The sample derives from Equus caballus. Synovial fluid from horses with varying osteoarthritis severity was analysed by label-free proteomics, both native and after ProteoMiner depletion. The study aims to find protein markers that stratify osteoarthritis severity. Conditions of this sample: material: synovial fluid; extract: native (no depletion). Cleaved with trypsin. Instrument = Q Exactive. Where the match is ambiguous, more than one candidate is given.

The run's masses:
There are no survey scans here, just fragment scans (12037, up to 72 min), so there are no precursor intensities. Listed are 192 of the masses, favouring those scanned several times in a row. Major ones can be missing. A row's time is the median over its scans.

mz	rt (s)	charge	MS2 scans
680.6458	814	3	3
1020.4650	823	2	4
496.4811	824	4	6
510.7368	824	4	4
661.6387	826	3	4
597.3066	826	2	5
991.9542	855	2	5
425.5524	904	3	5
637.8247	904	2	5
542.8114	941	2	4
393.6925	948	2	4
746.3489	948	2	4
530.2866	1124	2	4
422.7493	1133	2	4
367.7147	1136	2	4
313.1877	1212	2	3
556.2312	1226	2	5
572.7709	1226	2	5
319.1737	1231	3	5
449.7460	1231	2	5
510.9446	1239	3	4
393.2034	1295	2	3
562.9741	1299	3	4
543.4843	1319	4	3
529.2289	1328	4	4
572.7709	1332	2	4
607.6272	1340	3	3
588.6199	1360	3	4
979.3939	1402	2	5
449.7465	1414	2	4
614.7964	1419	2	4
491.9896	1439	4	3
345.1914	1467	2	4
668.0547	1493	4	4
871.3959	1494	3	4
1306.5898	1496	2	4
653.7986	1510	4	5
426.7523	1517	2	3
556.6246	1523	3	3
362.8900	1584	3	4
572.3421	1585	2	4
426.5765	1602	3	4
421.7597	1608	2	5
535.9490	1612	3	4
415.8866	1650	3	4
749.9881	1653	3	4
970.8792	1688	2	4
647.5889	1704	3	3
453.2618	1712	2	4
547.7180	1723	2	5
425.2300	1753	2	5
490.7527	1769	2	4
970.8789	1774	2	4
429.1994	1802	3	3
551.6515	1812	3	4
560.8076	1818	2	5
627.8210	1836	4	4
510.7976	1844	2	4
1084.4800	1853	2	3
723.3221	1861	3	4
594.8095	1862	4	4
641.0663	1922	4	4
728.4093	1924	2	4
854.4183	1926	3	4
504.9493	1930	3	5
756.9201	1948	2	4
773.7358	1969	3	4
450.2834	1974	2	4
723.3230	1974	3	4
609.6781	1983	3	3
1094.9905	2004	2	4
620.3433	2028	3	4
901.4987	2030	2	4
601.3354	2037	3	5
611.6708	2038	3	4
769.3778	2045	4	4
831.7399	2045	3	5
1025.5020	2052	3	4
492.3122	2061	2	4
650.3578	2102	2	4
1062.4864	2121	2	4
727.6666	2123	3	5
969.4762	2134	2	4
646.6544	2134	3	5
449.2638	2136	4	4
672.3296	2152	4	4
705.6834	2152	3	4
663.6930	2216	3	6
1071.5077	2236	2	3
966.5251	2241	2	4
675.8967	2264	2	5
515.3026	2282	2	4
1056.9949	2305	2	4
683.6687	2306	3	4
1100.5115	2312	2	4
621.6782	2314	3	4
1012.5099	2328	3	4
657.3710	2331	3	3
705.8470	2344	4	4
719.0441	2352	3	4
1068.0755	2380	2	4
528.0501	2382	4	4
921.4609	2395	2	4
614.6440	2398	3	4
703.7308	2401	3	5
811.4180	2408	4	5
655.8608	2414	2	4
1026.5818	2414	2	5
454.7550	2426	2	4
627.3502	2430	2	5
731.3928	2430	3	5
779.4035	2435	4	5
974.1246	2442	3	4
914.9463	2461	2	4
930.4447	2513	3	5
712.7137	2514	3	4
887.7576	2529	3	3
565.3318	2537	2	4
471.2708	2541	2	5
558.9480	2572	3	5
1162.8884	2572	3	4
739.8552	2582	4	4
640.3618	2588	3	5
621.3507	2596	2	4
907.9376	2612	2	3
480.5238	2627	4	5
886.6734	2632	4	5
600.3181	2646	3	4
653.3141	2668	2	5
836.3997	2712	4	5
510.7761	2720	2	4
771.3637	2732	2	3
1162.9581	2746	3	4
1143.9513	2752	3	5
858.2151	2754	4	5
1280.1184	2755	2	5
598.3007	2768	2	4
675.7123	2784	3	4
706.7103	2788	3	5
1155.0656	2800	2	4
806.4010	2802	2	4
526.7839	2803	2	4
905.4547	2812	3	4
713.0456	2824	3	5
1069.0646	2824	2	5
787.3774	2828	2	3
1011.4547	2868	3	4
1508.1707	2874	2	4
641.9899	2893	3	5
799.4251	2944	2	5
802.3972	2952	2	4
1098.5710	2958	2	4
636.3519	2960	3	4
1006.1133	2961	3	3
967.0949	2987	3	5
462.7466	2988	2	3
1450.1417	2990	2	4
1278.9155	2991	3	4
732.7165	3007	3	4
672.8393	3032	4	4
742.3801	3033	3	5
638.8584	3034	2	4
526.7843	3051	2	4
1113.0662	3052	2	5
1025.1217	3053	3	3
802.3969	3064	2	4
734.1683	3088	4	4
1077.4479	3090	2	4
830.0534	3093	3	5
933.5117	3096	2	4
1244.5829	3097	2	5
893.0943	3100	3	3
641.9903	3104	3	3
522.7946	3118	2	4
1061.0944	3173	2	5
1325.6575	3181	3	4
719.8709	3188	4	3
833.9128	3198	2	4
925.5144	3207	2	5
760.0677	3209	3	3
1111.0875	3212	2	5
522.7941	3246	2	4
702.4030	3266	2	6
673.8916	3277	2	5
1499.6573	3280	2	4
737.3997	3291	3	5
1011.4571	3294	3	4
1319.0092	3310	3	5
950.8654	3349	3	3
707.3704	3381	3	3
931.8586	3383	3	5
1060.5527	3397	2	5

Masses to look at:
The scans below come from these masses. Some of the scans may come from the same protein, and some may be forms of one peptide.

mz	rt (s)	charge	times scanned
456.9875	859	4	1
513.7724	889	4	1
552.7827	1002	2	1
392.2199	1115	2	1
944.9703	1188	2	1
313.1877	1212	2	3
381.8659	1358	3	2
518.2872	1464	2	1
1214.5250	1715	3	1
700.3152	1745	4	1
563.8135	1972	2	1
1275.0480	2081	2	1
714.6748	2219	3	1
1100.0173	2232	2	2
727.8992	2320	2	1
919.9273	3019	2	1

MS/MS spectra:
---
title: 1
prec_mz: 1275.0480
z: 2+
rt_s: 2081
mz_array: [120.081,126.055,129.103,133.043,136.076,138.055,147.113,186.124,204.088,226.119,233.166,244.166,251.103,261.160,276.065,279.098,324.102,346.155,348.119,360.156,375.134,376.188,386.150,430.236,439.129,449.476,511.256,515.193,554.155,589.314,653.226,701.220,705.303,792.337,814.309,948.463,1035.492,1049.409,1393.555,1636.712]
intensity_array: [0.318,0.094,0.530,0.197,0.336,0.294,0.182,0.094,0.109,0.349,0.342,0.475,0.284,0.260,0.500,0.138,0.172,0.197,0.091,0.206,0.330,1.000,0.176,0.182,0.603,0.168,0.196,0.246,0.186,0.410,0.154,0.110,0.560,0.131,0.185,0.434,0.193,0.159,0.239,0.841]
Marked peaks: 120.081 (imm(F)), 129.103 (y(1)-H2O), 133.043 (imm(C(cam))), 136.076 (imm(Y)), 147.113 (y(1)), 186.124 (int GK), 226.119 (int PQ), 233.166 (a(2)), 244.166 (y(2)), 251.103 (int DY-CO), 261.160 (b(2)), 276.065 (int C[+57.0215]D), 279.098 (int DY), 324.102 (int YC[+57.0215]), 346.155 (int C[+57.0215]GK), 360.156 (int PFD), 375.134 (int C[+57.0215]DV), 376.188 (b(3)), 386.150 (int PQC[+57.0215]), 439.129 (int DYC[+57.0215]), 515.193 (int PQC[+57.0215]E), 554.155 (int DYC[+57.0215]D), 589.314 (y(5)), 705.303 (int PFDC[+57.0215]GK), 814.309 (b(6)), 948.463 (y(8)), 1035.492 (y(9)), 1636.712 (y(14))
Candidate: LFDYC[+57.0215]DVPQC[+57.0215]ESSPFDC[+57.0215]GKPK
How sure: 0.90
Protein: Plasminogen (PLG, A0A9L0SQ87)

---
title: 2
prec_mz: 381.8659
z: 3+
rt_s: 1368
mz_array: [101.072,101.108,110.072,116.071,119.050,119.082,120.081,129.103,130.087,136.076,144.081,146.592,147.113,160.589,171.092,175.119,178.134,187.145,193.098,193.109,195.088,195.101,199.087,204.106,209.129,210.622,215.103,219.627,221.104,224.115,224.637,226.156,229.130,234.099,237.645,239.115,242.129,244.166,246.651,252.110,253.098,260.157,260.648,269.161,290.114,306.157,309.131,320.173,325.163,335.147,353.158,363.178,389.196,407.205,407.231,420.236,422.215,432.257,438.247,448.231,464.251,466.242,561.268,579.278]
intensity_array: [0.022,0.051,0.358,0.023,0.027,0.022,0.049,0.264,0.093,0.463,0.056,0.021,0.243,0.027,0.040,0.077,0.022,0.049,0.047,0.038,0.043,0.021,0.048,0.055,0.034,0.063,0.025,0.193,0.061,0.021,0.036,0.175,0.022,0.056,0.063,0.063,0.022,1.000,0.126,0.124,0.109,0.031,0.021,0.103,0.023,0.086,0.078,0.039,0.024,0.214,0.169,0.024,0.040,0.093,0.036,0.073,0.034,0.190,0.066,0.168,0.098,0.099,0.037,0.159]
Marked peaks: 101.108 (imm(K)), 110.072 (imm(H)), 129.103 (y(1)-H2O), 130.087 (y(1)-NH3), 136.076 (imm(Y)), 147.113 (y(1)), 195.088 (int GH), 215.103 (int VD), 221.104 (int HT-H2O), 224.115 (a(3)), 226.156 (y(2)-H2O), 234.099 (b(3)-H2O), 239.115 (int HT), 244.166 (y(2)), 252.110 (b(3)), 325.163 (a(4)), 335.147 (b(4)-H2O), 353.158 (b(4)), 407.231 (y(3)), 438.247 (a(5)), 448.231 (b(5)-H2O), 464.251 (y(4)), 466.242 (b(5)), 561.268 (y(5)-H2O), 579.278 (y(5))
Candidate: GGHTLVDGYPK
How sure: 0.99
Protein: Hemopexin (HPX, F6X1I8)

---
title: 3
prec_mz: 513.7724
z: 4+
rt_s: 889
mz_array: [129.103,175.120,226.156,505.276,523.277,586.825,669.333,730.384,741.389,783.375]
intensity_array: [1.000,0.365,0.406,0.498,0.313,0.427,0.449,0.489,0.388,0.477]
Marked peaks: 175.120 (y(1)), 226.156 (int PK), 505.276 (y(5)), 586.825 (y(11)²⁺), 669.333 (b(7)), 730.384 (y(7)), 783.375 (b(8))
Candidate: ARAPSGENPKEGKPQAGTTR
How sure: 0.90
Protein: Insulin-like growth factor-binding protein 6 (IGFBP6, A0A9L0RQ35)

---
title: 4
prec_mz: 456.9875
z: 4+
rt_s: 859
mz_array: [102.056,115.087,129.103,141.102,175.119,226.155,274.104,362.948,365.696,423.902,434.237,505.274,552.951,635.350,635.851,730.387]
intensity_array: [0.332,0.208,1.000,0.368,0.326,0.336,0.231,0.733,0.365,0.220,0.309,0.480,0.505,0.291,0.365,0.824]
Relative to scan 3, the neutral mass is about 227.14 Da lighter. Recurring here: scan 3's y(1), y(5) and y(7).
Marked peaks: 102.056 (imm(E)), 141.102 (a(2)), 175.119 (y(1)), 226.155 (int PK), 274.104 (int SGE), 365.696 (y(7)²⁺), 423.902 (y(12)³⁺), 434.237 (y(4)), 505.274 (y(5)), 552.951 (y(16)³⁺), 635.350 (y(12)²⁺), 635.851 (y(12)²⁺ iso1), 730.387 (y(7))
Candidate: APSGENPKEGKPQAGTTR
How sure: 0.90
Protein: Insulin-like growth factor-binding protein 6 (IGFBP6, A0A9L0RQ35)

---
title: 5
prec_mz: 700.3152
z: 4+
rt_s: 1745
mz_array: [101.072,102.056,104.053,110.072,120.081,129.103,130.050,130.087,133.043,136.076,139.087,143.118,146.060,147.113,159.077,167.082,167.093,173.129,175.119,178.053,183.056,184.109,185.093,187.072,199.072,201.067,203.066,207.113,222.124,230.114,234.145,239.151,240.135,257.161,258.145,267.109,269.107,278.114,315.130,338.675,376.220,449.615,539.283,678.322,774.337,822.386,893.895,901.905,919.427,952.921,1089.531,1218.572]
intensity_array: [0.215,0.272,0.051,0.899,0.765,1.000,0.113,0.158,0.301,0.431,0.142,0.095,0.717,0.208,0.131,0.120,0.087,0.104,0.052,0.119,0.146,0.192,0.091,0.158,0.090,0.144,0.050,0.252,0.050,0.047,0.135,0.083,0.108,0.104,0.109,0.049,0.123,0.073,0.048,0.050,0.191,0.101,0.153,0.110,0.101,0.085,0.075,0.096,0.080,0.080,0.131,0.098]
Marked peaks: 101.072 (imm(Q)), 102.056 (imm(E)), 104.053 (imm(M)), 110.072 (imm(H)), 120.081 (imm(F)), 129.103 (y(1)-H2O), 130.087 (y(1)-NH3), 133.043 (imm(C(cam))), 136.076 (imm(Y)), 147.113 (y(1)), 257.161 (y(2)-H2O), 258.145 (y(2)-NH3), 338.675 (y(5)²⁺), 376.220 (y(3)), 539.283 (y(4)), 678.322 (y(11)²⁺), 919.427 (y(7)), 1089.531 (y(9)), 1218.572 (y(10))
Candidate: WKQ[+0.9840]GESFTC[+57.0215]AVM[+15.9949]HEAVENHYTQK at M+1
How sure: 0.70
Close rivals: WKQGESFTC[+57.0215]AVM[+15.9949]HEAVENHYTQK at M+2 (0.15); W[+15.9949]KQGESFTC[+57.0215]AVMHEAVENHYTQK at M+2 (0.05)
Protein: Immunoglobulin heavy constant mu (IGHM, H9GZQ9)

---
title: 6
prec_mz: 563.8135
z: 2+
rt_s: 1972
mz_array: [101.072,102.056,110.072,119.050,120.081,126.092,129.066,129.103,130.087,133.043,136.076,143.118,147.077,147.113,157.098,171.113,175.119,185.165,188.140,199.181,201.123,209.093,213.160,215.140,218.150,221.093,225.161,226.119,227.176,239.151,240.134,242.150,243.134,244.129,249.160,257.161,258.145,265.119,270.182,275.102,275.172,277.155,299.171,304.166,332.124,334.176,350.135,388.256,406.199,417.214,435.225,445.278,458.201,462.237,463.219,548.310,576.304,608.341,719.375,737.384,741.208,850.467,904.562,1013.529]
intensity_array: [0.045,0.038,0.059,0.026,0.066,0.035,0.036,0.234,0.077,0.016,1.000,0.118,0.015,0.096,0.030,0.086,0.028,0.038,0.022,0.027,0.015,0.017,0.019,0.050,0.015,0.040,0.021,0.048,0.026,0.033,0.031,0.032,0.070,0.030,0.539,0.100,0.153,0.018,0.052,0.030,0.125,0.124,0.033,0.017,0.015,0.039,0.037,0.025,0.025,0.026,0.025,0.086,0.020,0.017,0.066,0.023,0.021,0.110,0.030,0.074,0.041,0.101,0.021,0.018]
Marked peaks: 101.072 (imm(Q)), 102.056 (imm(E)), 129.103 (y(1)-H2O), 130.087 (y(1)-NH3), 136.076 (imm(Y)), 143.118 (int GI-CO), 147.113 (y(1)), 171.113 (int GI), 215.140 (int LE-CO), 221.093 (int YG), 242.150 (int IQ), 243.134 (int LE), 249.160 (a(2)), 257.161 (y(2)-H2O), 258.145 (y(2)-NH3), 275.172 (y(2)), 277.155 (b(2)), 299.171 (int GIQ), 332.124 (int EYG-H2O), 334.176 (int YGI), 350.135 (int EYG), 388.256 (y(3)), 406.199 (int YLE), 445.278 (y(4)), 462.237 (int YGIQ), 463.219 (int LEYG), 608.341 (y(5)), 719.375 (y(6)-H2O), 737.384 (y(6)), 850.467 (y(7)), 1013.529 (y(8))
Candidate: LYLEYGIQK
How sure: 0.99
Protein: Interleukin-1 receptor accessory protein (IL1RAP, F7AWQ9)

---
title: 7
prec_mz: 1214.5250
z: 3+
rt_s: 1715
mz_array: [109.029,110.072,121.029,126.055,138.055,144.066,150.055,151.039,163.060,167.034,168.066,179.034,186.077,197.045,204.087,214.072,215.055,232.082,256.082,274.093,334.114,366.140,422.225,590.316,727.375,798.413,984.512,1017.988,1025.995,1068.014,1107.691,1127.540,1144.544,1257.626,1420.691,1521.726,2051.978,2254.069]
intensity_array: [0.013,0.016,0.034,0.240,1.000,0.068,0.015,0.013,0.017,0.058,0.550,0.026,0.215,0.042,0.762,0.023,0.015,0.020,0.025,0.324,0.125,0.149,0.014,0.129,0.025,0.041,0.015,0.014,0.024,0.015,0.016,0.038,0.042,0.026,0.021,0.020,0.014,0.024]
Marked peaks: 110.072 (imm(H)), 138.055 (oxonium HexNAc fragment), 144.066 (oxonium HexNAc fragment), 168.066 (oxonium HexNAc-2H2O), 186.077 (oxonium HexNAc-H2O), 204.087 (oxonium HexNAc), 366.140 (oxonium HexHexNAc), 422.225 (y(4)), 590.316 (y(6)), 727.375 (y(7)), 798.413 (y(8)), 984.512 (y(10)), 1025.995 (Y0²⁺), 1127.540 (Y1²⁺), 1144.544 (y(11)), 1257.626 (y(12)), 1420.691 (y(13)), 1521.726 (y(14)), 2254.069 (Y1)
Candidate: SSLNQTYIC[+57.0215]SVAHPASSTK with an N-glycan of about 1591 Da, composition not settled
How sure: 0.90
Protein: Immunoglobulin heavy constant mu (IGHM, H9GZQ9)

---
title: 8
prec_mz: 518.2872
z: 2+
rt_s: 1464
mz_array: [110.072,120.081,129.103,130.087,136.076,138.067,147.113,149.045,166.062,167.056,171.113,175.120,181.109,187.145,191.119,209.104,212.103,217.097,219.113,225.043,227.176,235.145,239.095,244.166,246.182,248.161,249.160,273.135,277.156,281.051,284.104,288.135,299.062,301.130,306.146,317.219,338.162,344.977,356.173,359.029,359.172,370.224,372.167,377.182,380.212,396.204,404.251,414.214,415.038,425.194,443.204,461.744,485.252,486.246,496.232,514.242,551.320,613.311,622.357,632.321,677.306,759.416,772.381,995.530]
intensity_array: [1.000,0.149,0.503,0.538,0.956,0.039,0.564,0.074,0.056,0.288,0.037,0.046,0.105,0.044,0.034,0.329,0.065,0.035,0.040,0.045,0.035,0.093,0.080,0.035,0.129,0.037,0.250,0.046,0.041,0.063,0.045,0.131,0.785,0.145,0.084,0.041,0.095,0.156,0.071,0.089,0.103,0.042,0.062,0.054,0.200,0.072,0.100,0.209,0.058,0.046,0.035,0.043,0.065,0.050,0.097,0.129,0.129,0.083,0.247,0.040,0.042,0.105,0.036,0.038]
Marked peaks: 110.072 (imm(H)), 120.081 (imm(F)), 129.103 (y(1)-H2O), 130.087 (y(1)-NH3), 136.076 (imm(Y)), 147.113 (y(1)), 171.113 (int AV), 181.109 (int HA-CO), 191.119 (int AF-CO), 209.104 (int HA), 219.113 (int AF), 246.182 (y(2)), 249.160 (a(2)), 273.135 (int YH-CO), 277.156 (b(2)), 288.135 (int AFS-H2O), 301.130 (int YH), 306.146 (int AFS), 317.219 (y(3)), 356.173 (int HAF), 372.167 (int YHA), 377.182 (int AFSA), 380.212 (y(7)²⁺), 396.204 (b(3)-H2O), 404.251 (y(4)), 414.214 (b(3)), 443.204 (int HAFS), 461.744 (y(8)²⁺), 485.252 (b(4)), 551.320 (y(5)), 622.357 (y(6)), 632.321 (b(5)), 759.416 (y(7)), 772.381 (b(7)-H2O)
Candidate: LYHAFSAVK
How sure: 0.99
Protein: Serpin family G member 1 (SERPING1, F7CZW9)

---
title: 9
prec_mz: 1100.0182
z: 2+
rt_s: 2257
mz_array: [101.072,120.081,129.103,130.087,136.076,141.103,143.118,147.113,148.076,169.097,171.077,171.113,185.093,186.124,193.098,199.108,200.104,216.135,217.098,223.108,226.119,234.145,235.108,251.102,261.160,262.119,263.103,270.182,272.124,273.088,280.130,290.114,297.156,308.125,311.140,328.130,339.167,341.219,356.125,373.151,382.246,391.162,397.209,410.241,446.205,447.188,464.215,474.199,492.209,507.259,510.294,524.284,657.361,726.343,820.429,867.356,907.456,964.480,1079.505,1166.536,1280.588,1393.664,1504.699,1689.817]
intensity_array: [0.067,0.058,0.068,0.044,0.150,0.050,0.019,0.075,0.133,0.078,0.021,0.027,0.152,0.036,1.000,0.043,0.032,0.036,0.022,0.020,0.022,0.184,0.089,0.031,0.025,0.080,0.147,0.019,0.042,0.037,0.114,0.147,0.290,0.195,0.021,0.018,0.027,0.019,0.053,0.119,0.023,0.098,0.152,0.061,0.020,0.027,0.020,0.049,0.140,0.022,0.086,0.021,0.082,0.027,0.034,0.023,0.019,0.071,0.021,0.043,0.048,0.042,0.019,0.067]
Marked peaks: 101.072 (imm(Q)), 120.081 (imm(F)), 129.103 (y(1)-H2O), 130.087 (y(1)-NH3), 136.076 (imm(Y)), 141.103 (int PA-CO), 147.113 (y(1)), 169.097 (int PA), 171.113 (int TP-CO), 193.098 (a(1)), 199.108 (int TP), 200.104 (int AQ), 216.135 (y(2)-H2O), 223.108 (int SY-CO), 234.145 (y(2)), 251.102 (int SY), 261.160 (int FL), 280.130 (a(2)), 290.114 (b(2)-H2O), 297.156 (int PAQ), 308.125 (b(2)), 311.140 (int YF), 391.162 (b(3)-H2O), 397.209 (y(3)), 410.241 (int PAQL), 492.209 (b(4)-H2O), 510.294 (y(4)), 524.284 (int PAQLN), 657.361 (y(5)), 820.429 (y(6)), 907.456 (y(7)), 964.480 (y(8)), 1079.505 (y(9)), 1166.536 (y(10)), 1280.588 (y(11)), 1393.664 (y(12)), 1504.699 (y(13)-NH3), 1689.817 (y(15))
Candidate: [+57.0215]-YSTTPAQLNSDGSYFLYSK
How sure: 0.70
Protein: Immunoglobulin heavy constant mu (IGHM, H9GZQ9), if the peptide is right

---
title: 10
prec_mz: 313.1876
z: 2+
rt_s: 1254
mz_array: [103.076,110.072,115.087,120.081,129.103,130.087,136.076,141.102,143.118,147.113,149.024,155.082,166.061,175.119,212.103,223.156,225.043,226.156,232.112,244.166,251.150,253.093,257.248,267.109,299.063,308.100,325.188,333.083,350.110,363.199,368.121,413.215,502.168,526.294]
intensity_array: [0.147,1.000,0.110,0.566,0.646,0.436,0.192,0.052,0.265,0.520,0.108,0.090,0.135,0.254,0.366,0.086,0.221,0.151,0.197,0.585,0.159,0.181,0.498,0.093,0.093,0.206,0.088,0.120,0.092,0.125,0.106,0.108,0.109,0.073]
Marked peaks: no ion series assigned
Candidate: not identified

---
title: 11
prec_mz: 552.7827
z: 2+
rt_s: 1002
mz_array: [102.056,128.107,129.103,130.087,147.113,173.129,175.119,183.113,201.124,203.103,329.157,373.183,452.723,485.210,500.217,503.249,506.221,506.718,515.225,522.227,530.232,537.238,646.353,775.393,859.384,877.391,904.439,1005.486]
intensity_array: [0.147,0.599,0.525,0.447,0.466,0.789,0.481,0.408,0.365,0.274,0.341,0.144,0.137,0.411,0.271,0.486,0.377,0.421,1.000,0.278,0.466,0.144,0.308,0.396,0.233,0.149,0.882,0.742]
Marked peaks: 102.056 (imm(E)), 129.103 (y(1)-H2O), 130.087 (y(1)-NH3), 147.113 (y(1)), 173.129 (a(2)), 183.113 (b(2)-H2O), 201.124 (b(2)), 452.723 (y(7)²⁺), 503.249 (y(8)²⁺), 646.353 (y(5)), 775.393 (y(6)), 904.439 (y(7)), 1005.486 (y(8))
Candidate: VTEEDRLDK
How sure: 0.99
Protein: Complement C3 (C3, A0A9L0RG95)

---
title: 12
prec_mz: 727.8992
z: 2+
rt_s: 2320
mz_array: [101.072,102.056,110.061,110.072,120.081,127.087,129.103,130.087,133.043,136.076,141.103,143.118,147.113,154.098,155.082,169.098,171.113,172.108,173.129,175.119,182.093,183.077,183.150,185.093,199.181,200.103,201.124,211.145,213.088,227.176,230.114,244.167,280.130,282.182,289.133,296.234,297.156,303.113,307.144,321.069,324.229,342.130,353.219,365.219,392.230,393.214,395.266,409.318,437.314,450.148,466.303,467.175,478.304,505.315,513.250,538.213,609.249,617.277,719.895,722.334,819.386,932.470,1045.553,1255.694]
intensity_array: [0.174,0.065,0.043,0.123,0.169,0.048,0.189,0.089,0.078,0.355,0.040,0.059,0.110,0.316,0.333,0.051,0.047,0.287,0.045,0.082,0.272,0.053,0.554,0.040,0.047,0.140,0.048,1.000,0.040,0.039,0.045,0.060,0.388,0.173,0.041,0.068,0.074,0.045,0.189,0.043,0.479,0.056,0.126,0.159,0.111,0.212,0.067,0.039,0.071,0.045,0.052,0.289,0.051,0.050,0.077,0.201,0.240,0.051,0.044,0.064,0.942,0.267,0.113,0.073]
Marked peaks: 101.072 (a(1)), 129.103 (y(1)-H2O), 130.087 (y(1)-NH3), 133.043 (imm(C(cam))), 141.103 (int AP-CO), 147.113 (y(1)), 169.098 (int AP), 172.108 (a(2)), 182.093 (b(2)-H2O), 183.077 (b(2)-NH3), 183.150 (int PL-CO), 199.181 (int LI-CO), 200.103 (b(2)), 211.145 (int PL), 227.176 (int LI), 280.130 (b(3)-NH3), 282.182 (int APL), 289.133 (y(2)-H2O), 297.156 (b(3)), 303.113 (int AAC[+57.0215]), 307.144 (y(2)), 321.069 (int C[+57.0215]C[+57.0215]), 324.229 (int PLI), 353.219 (int PLAA), 392.230 (b(4)-H2O), 393.214 (b(4)-NH3), 395.266 (int APLI), 437.314 (int PLIL), 450.148 (y(3)-NH3), 467.175 (y(3)), 505.315 (b(5)-H2O), 513.250 (int PLAAC[+57.0215]), 538.213 (y(4)), 609.249 (y(5)), 722.334 (y(6)), 819.386 (y(7)), 932.470 (y(8)), 1045.553 (y(9)), 1255.694 (y(11))
Candidate: QAPLILPLAAC[+57.0215]C[+57.0215]K
How sure: 0.99
Protein: Immunoglobulin heavy constant epsilon (IGHE, A0A9L0S2W4)

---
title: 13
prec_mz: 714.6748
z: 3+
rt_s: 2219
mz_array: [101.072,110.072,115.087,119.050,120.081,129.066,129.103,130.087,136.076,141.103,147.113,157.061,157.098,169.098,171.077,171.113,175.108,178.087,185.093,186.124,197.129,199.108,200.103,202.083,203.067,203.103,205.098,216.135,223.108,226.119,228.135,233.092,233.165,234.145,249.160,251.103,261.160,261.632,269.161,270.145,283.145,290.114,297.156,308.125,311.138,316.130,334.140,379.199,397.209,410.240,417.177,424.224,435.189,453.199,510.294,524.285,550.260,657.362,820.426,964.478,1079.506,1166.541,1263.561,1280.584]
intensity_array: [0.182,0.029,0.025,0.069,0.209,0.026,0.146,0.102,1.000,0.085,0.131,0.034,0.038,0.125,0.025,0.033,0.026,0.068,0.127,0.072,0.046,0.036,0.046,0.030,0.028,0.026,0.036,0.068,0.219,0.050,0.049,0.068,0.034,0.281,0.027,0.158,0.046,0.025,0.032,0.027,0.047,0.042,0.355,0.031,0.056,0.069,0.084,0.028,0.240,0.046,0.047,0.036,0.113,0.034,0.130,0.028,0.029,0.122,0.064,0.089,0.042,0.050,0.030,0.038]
Marked peaks: 101.072 (imm(Q)), 120.081 (imm(F)), 129.103 (y(1)-H2O), 130.087 (y(1)-NH3), 136.076 (imm(Y)), 141.103 (int PA-CO), 147.113 (y(1)), 169.098 (int PA), 175.108 (int TT-CO), 185.093 (int TT-H2O), 199.108 (y(3)²⁺), 200.103 (int AQ), 202.083 (int NS), 203.067 (int SD), 203.103 (int TT), 216.135 (y(2)-H2O), 223.108 (a(2)), 228.135 (int LN), 233.092 (b(2)-H2O), 233.165 (int FL-CO), 234.145 (y(2)), 251.103 (b(2)), 261.160 (int FL), 270.145 (int TPA), 283.145 (int YF-CO), 290.114 (int GSY-H2O), 297.156 (int PAQ), 308.125 (int GSY), 311.138 (int YF), 334.140 (b(3)-H2O), 379.199 (y(3)-H2O), 397.209 (y(3)), 410.240 (int PAQL), 424.224 (int YFL), 435.189 (b(4)-H2O), 453.199 (b(4)), 510.294 (y(4)), 524.285 (int PAQLN), 657.362 (y(5)), 820.426 (y(6)), 964.478 (y(8)), 1079.506 (y(9)), 1166.541 (y(10)), 1263.561 (y(11)-NH3), 1280.584 (y(11))
Candidate: YSTTPAQLNSDGSYFLYSK
How sure: 0.99
Protein: Immunoglobulin heavy constant mu (IGHM, H9GZQ9)

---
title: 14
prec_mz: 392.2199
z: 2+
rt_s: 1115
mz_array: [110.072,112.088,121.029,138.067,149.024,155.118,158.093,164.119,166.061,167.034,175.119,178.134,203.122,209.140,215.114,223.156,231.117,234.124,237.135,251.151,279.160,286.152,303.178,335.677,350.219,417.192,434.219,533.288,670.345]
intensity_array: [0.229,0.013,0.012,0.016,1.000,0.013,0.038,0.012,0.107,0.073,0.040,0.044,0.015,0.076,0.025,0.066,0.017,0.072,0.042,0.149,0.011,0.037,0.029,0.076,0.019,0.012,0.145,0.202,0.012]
Marked peaks: 110.072 (imm(H)), 112.088 (imm(R-NH3)), 158.093 (y(1)-NH3), 175.119 (y(1)), 203.122 (int VM-CO), 209.140 (int HV-CO), 215.114 (y(2)-NH3), 223.156 (a(2)), 231.117 (int VM), 237.135 (int HV), 251.151 (b(2)), 286.152 (y(3)-NH3), 303.178 (y(3)), 335.677 (y(6)²⁺), 350.219 (b(3)), 417.192 (y(4)-NH3), 434.219 (y(4)), 533.288 (y(5)), 670.345 (y(6))
Candidate: LHVMAGR
How sure: 0.99
Protein: Hemopexin (HPX, F6X1I8)

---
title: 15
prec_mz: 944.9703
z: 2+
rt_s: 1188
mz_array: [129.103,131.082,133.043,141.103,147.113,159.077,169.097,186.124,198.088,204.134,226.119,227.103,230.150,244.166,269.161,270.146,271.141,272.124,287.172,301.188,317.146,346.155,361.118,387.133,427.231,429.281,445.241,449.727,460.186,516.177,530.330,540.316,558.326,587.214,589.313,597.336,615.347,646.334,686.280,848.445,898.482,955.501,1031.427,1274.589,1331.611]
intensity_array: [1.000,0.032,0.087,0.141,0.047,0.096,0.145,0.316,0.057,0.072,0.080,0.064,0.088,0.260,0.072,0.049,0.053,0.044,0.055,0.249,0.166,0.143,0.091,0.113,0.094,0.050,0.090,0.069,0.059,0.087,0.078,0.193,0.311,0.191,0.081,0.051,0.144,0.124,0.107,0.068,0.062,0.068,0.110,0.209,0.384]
Marked peaks: 129.103 (y(1)-H2O), 131.082 (a(2)), 133.043 (imm(C(cam))), 147.113 (y(1)), 159.077 (b(2)), 198.088 (b(3)-H2O), 244.166 (y(2)), 269.161 (int GTK-H2O), 287.172 (int GTK), 317.146 (b(4)), 361.118 (int C[+57.0215]EA), 387.133 (int PEC[+57.0215]), 427.231 (b(5)-H2O), 429.281 (y(3)), 445.241 (b(5)), 460.186 (int C[+57.0215]EAV), 516.177 (int PEC[+57.0215]E), 530.330 (a(6)), 540.316 (b(6)-H2O), 558.326 (b(6)), 587.214 (int PEC[+57.0215]EA), 646.334 (y(5)), 686.280 (int PEC[+57.0215]EAV), 1331.611 (y(11))
Candidate: ASGTKLPEC[+57.0215]EAVC[+57.0215]GK[+57.0215]PK
How sure: 0.25
Close rivals: ASGTKLPEC[+57.0215]E[+57.0215]AVC[+57.0215]GKPK (0.20); ASGTKLPE[+57.0215]C[+57.0215]EAVC[+57.0215]GKPK (0.20)
Protein: Haptoglobin (LOC100067869, F6XWM5), if the peptide is right

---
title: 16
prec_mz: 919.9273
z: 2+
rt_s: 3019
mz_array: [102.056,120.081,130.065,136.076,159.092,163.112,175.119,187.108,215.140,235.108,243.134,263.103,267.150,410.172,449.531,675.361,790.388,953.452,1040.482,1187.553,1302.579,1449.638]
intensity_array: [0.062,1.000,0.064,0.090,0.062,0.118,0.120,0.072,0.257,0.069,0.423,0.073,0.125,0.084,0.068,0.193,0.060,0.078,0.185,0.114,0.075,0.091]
Marked peaks: 102.056 (imm(E)), 120.081 (imm(F)), 136.076 (imm(Y)), 175.119 (y(1)), 215.140 (a(2)), 235.108 (int FS), 243.134 (b(2)), 263.103 (int FD), 410.172 (int FFD), 675.361 (y(5)), 790.388 (y(6)), 953.452 (y(7)), 1040.482 (y(8)), 1187.553 (y(9)), 1302.579 (y(10)), 1449.638 (y(11))
Candidate: LEFFDFSYDLNLC[+57.0215]R
How sure: 0.99
Protein: Serpin family G member 1 (SERPING1, F7CZW9)

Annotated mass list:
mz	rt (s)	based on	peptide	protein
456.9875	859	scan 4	APSGENPKEGKPQAGTTR	IGFBP6
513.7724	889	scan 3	ARAPSGENPKEGKPQAGTTR	IGFBP6
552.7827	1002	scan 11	VTEEDRLDK	Complement C3 (A0A9L0RG95)
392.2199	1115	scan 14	LHVMAGR	HPX
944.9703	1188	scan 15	ASGTKLPEC[+57.0215]EAVC[+57.0215]GK[+57.0215]PK (only a guess)	Haptoglobin (F6XWM5), if the peptide is right
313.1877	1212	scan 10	not assigned	-
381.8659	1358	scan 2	GGHTLVDGYPK	HPX
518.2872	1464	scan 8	LYHAFSAVK	SERPING1
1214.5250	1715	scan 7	SSLNQTYIC[+57.0215]SVAHPASSTK, glycosylated (about 1591 Da of glycan, composition uncertain)	IGHM
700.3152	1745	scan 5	WKQ[+0.9840]GESFTC[+57.0215]AVM[+15.9949]HEAVENHYTQK at M+1 (modification uncertain)	IGHM
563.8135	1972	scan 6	LYLEYGIQK	IL1RAP
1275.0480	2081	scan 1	LFDYC[+57.0215]DVPQC[+57.0215]ESSPFDC[+57.0215]GKPK	PLG
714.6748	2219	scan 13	YSTTPAQLNSDGSYFLYSK	IGHM
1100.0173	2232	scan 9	[+57.0215]-YSTTPAQLNSDGSYFLYSK (uncertain)	IGHM, if the peptide is right
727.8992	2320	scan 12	QAPLILPLAAC[+57.0215]C[+57.0215]K	IGHE
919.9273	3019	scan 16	LEFFDFSYDLNLC[+57.0215]R	SERPING1

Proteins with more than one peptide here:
- Scans 2 and 14: 2 peptides of Hemopexin (HPX, F6X1I8). These scans cover residues 333-343 and 372-378 of its 462 residues.
- Scans 3 and 4: 2 peptides of Insulin-like growth factor-binding protein 6 (IGFBP6, A0A9L0RQ35). These scans cover residues 136-155 of its 267 residues.
- Scans 5, 7 and 13: 3 peptides of Immunoglobulin heavy constant mu (IGHM, H9GZQ9). These scans cover residues 203-221, 400-418 and 426-448 of its 525 residues. Scan 9 may belong here too.
- Scans 8 and 16: 2 peptides of Serpin family G member 1 (SERPING1, F7CZW9). These scans cover residues 221-229 and 484-497 of its 568 residues.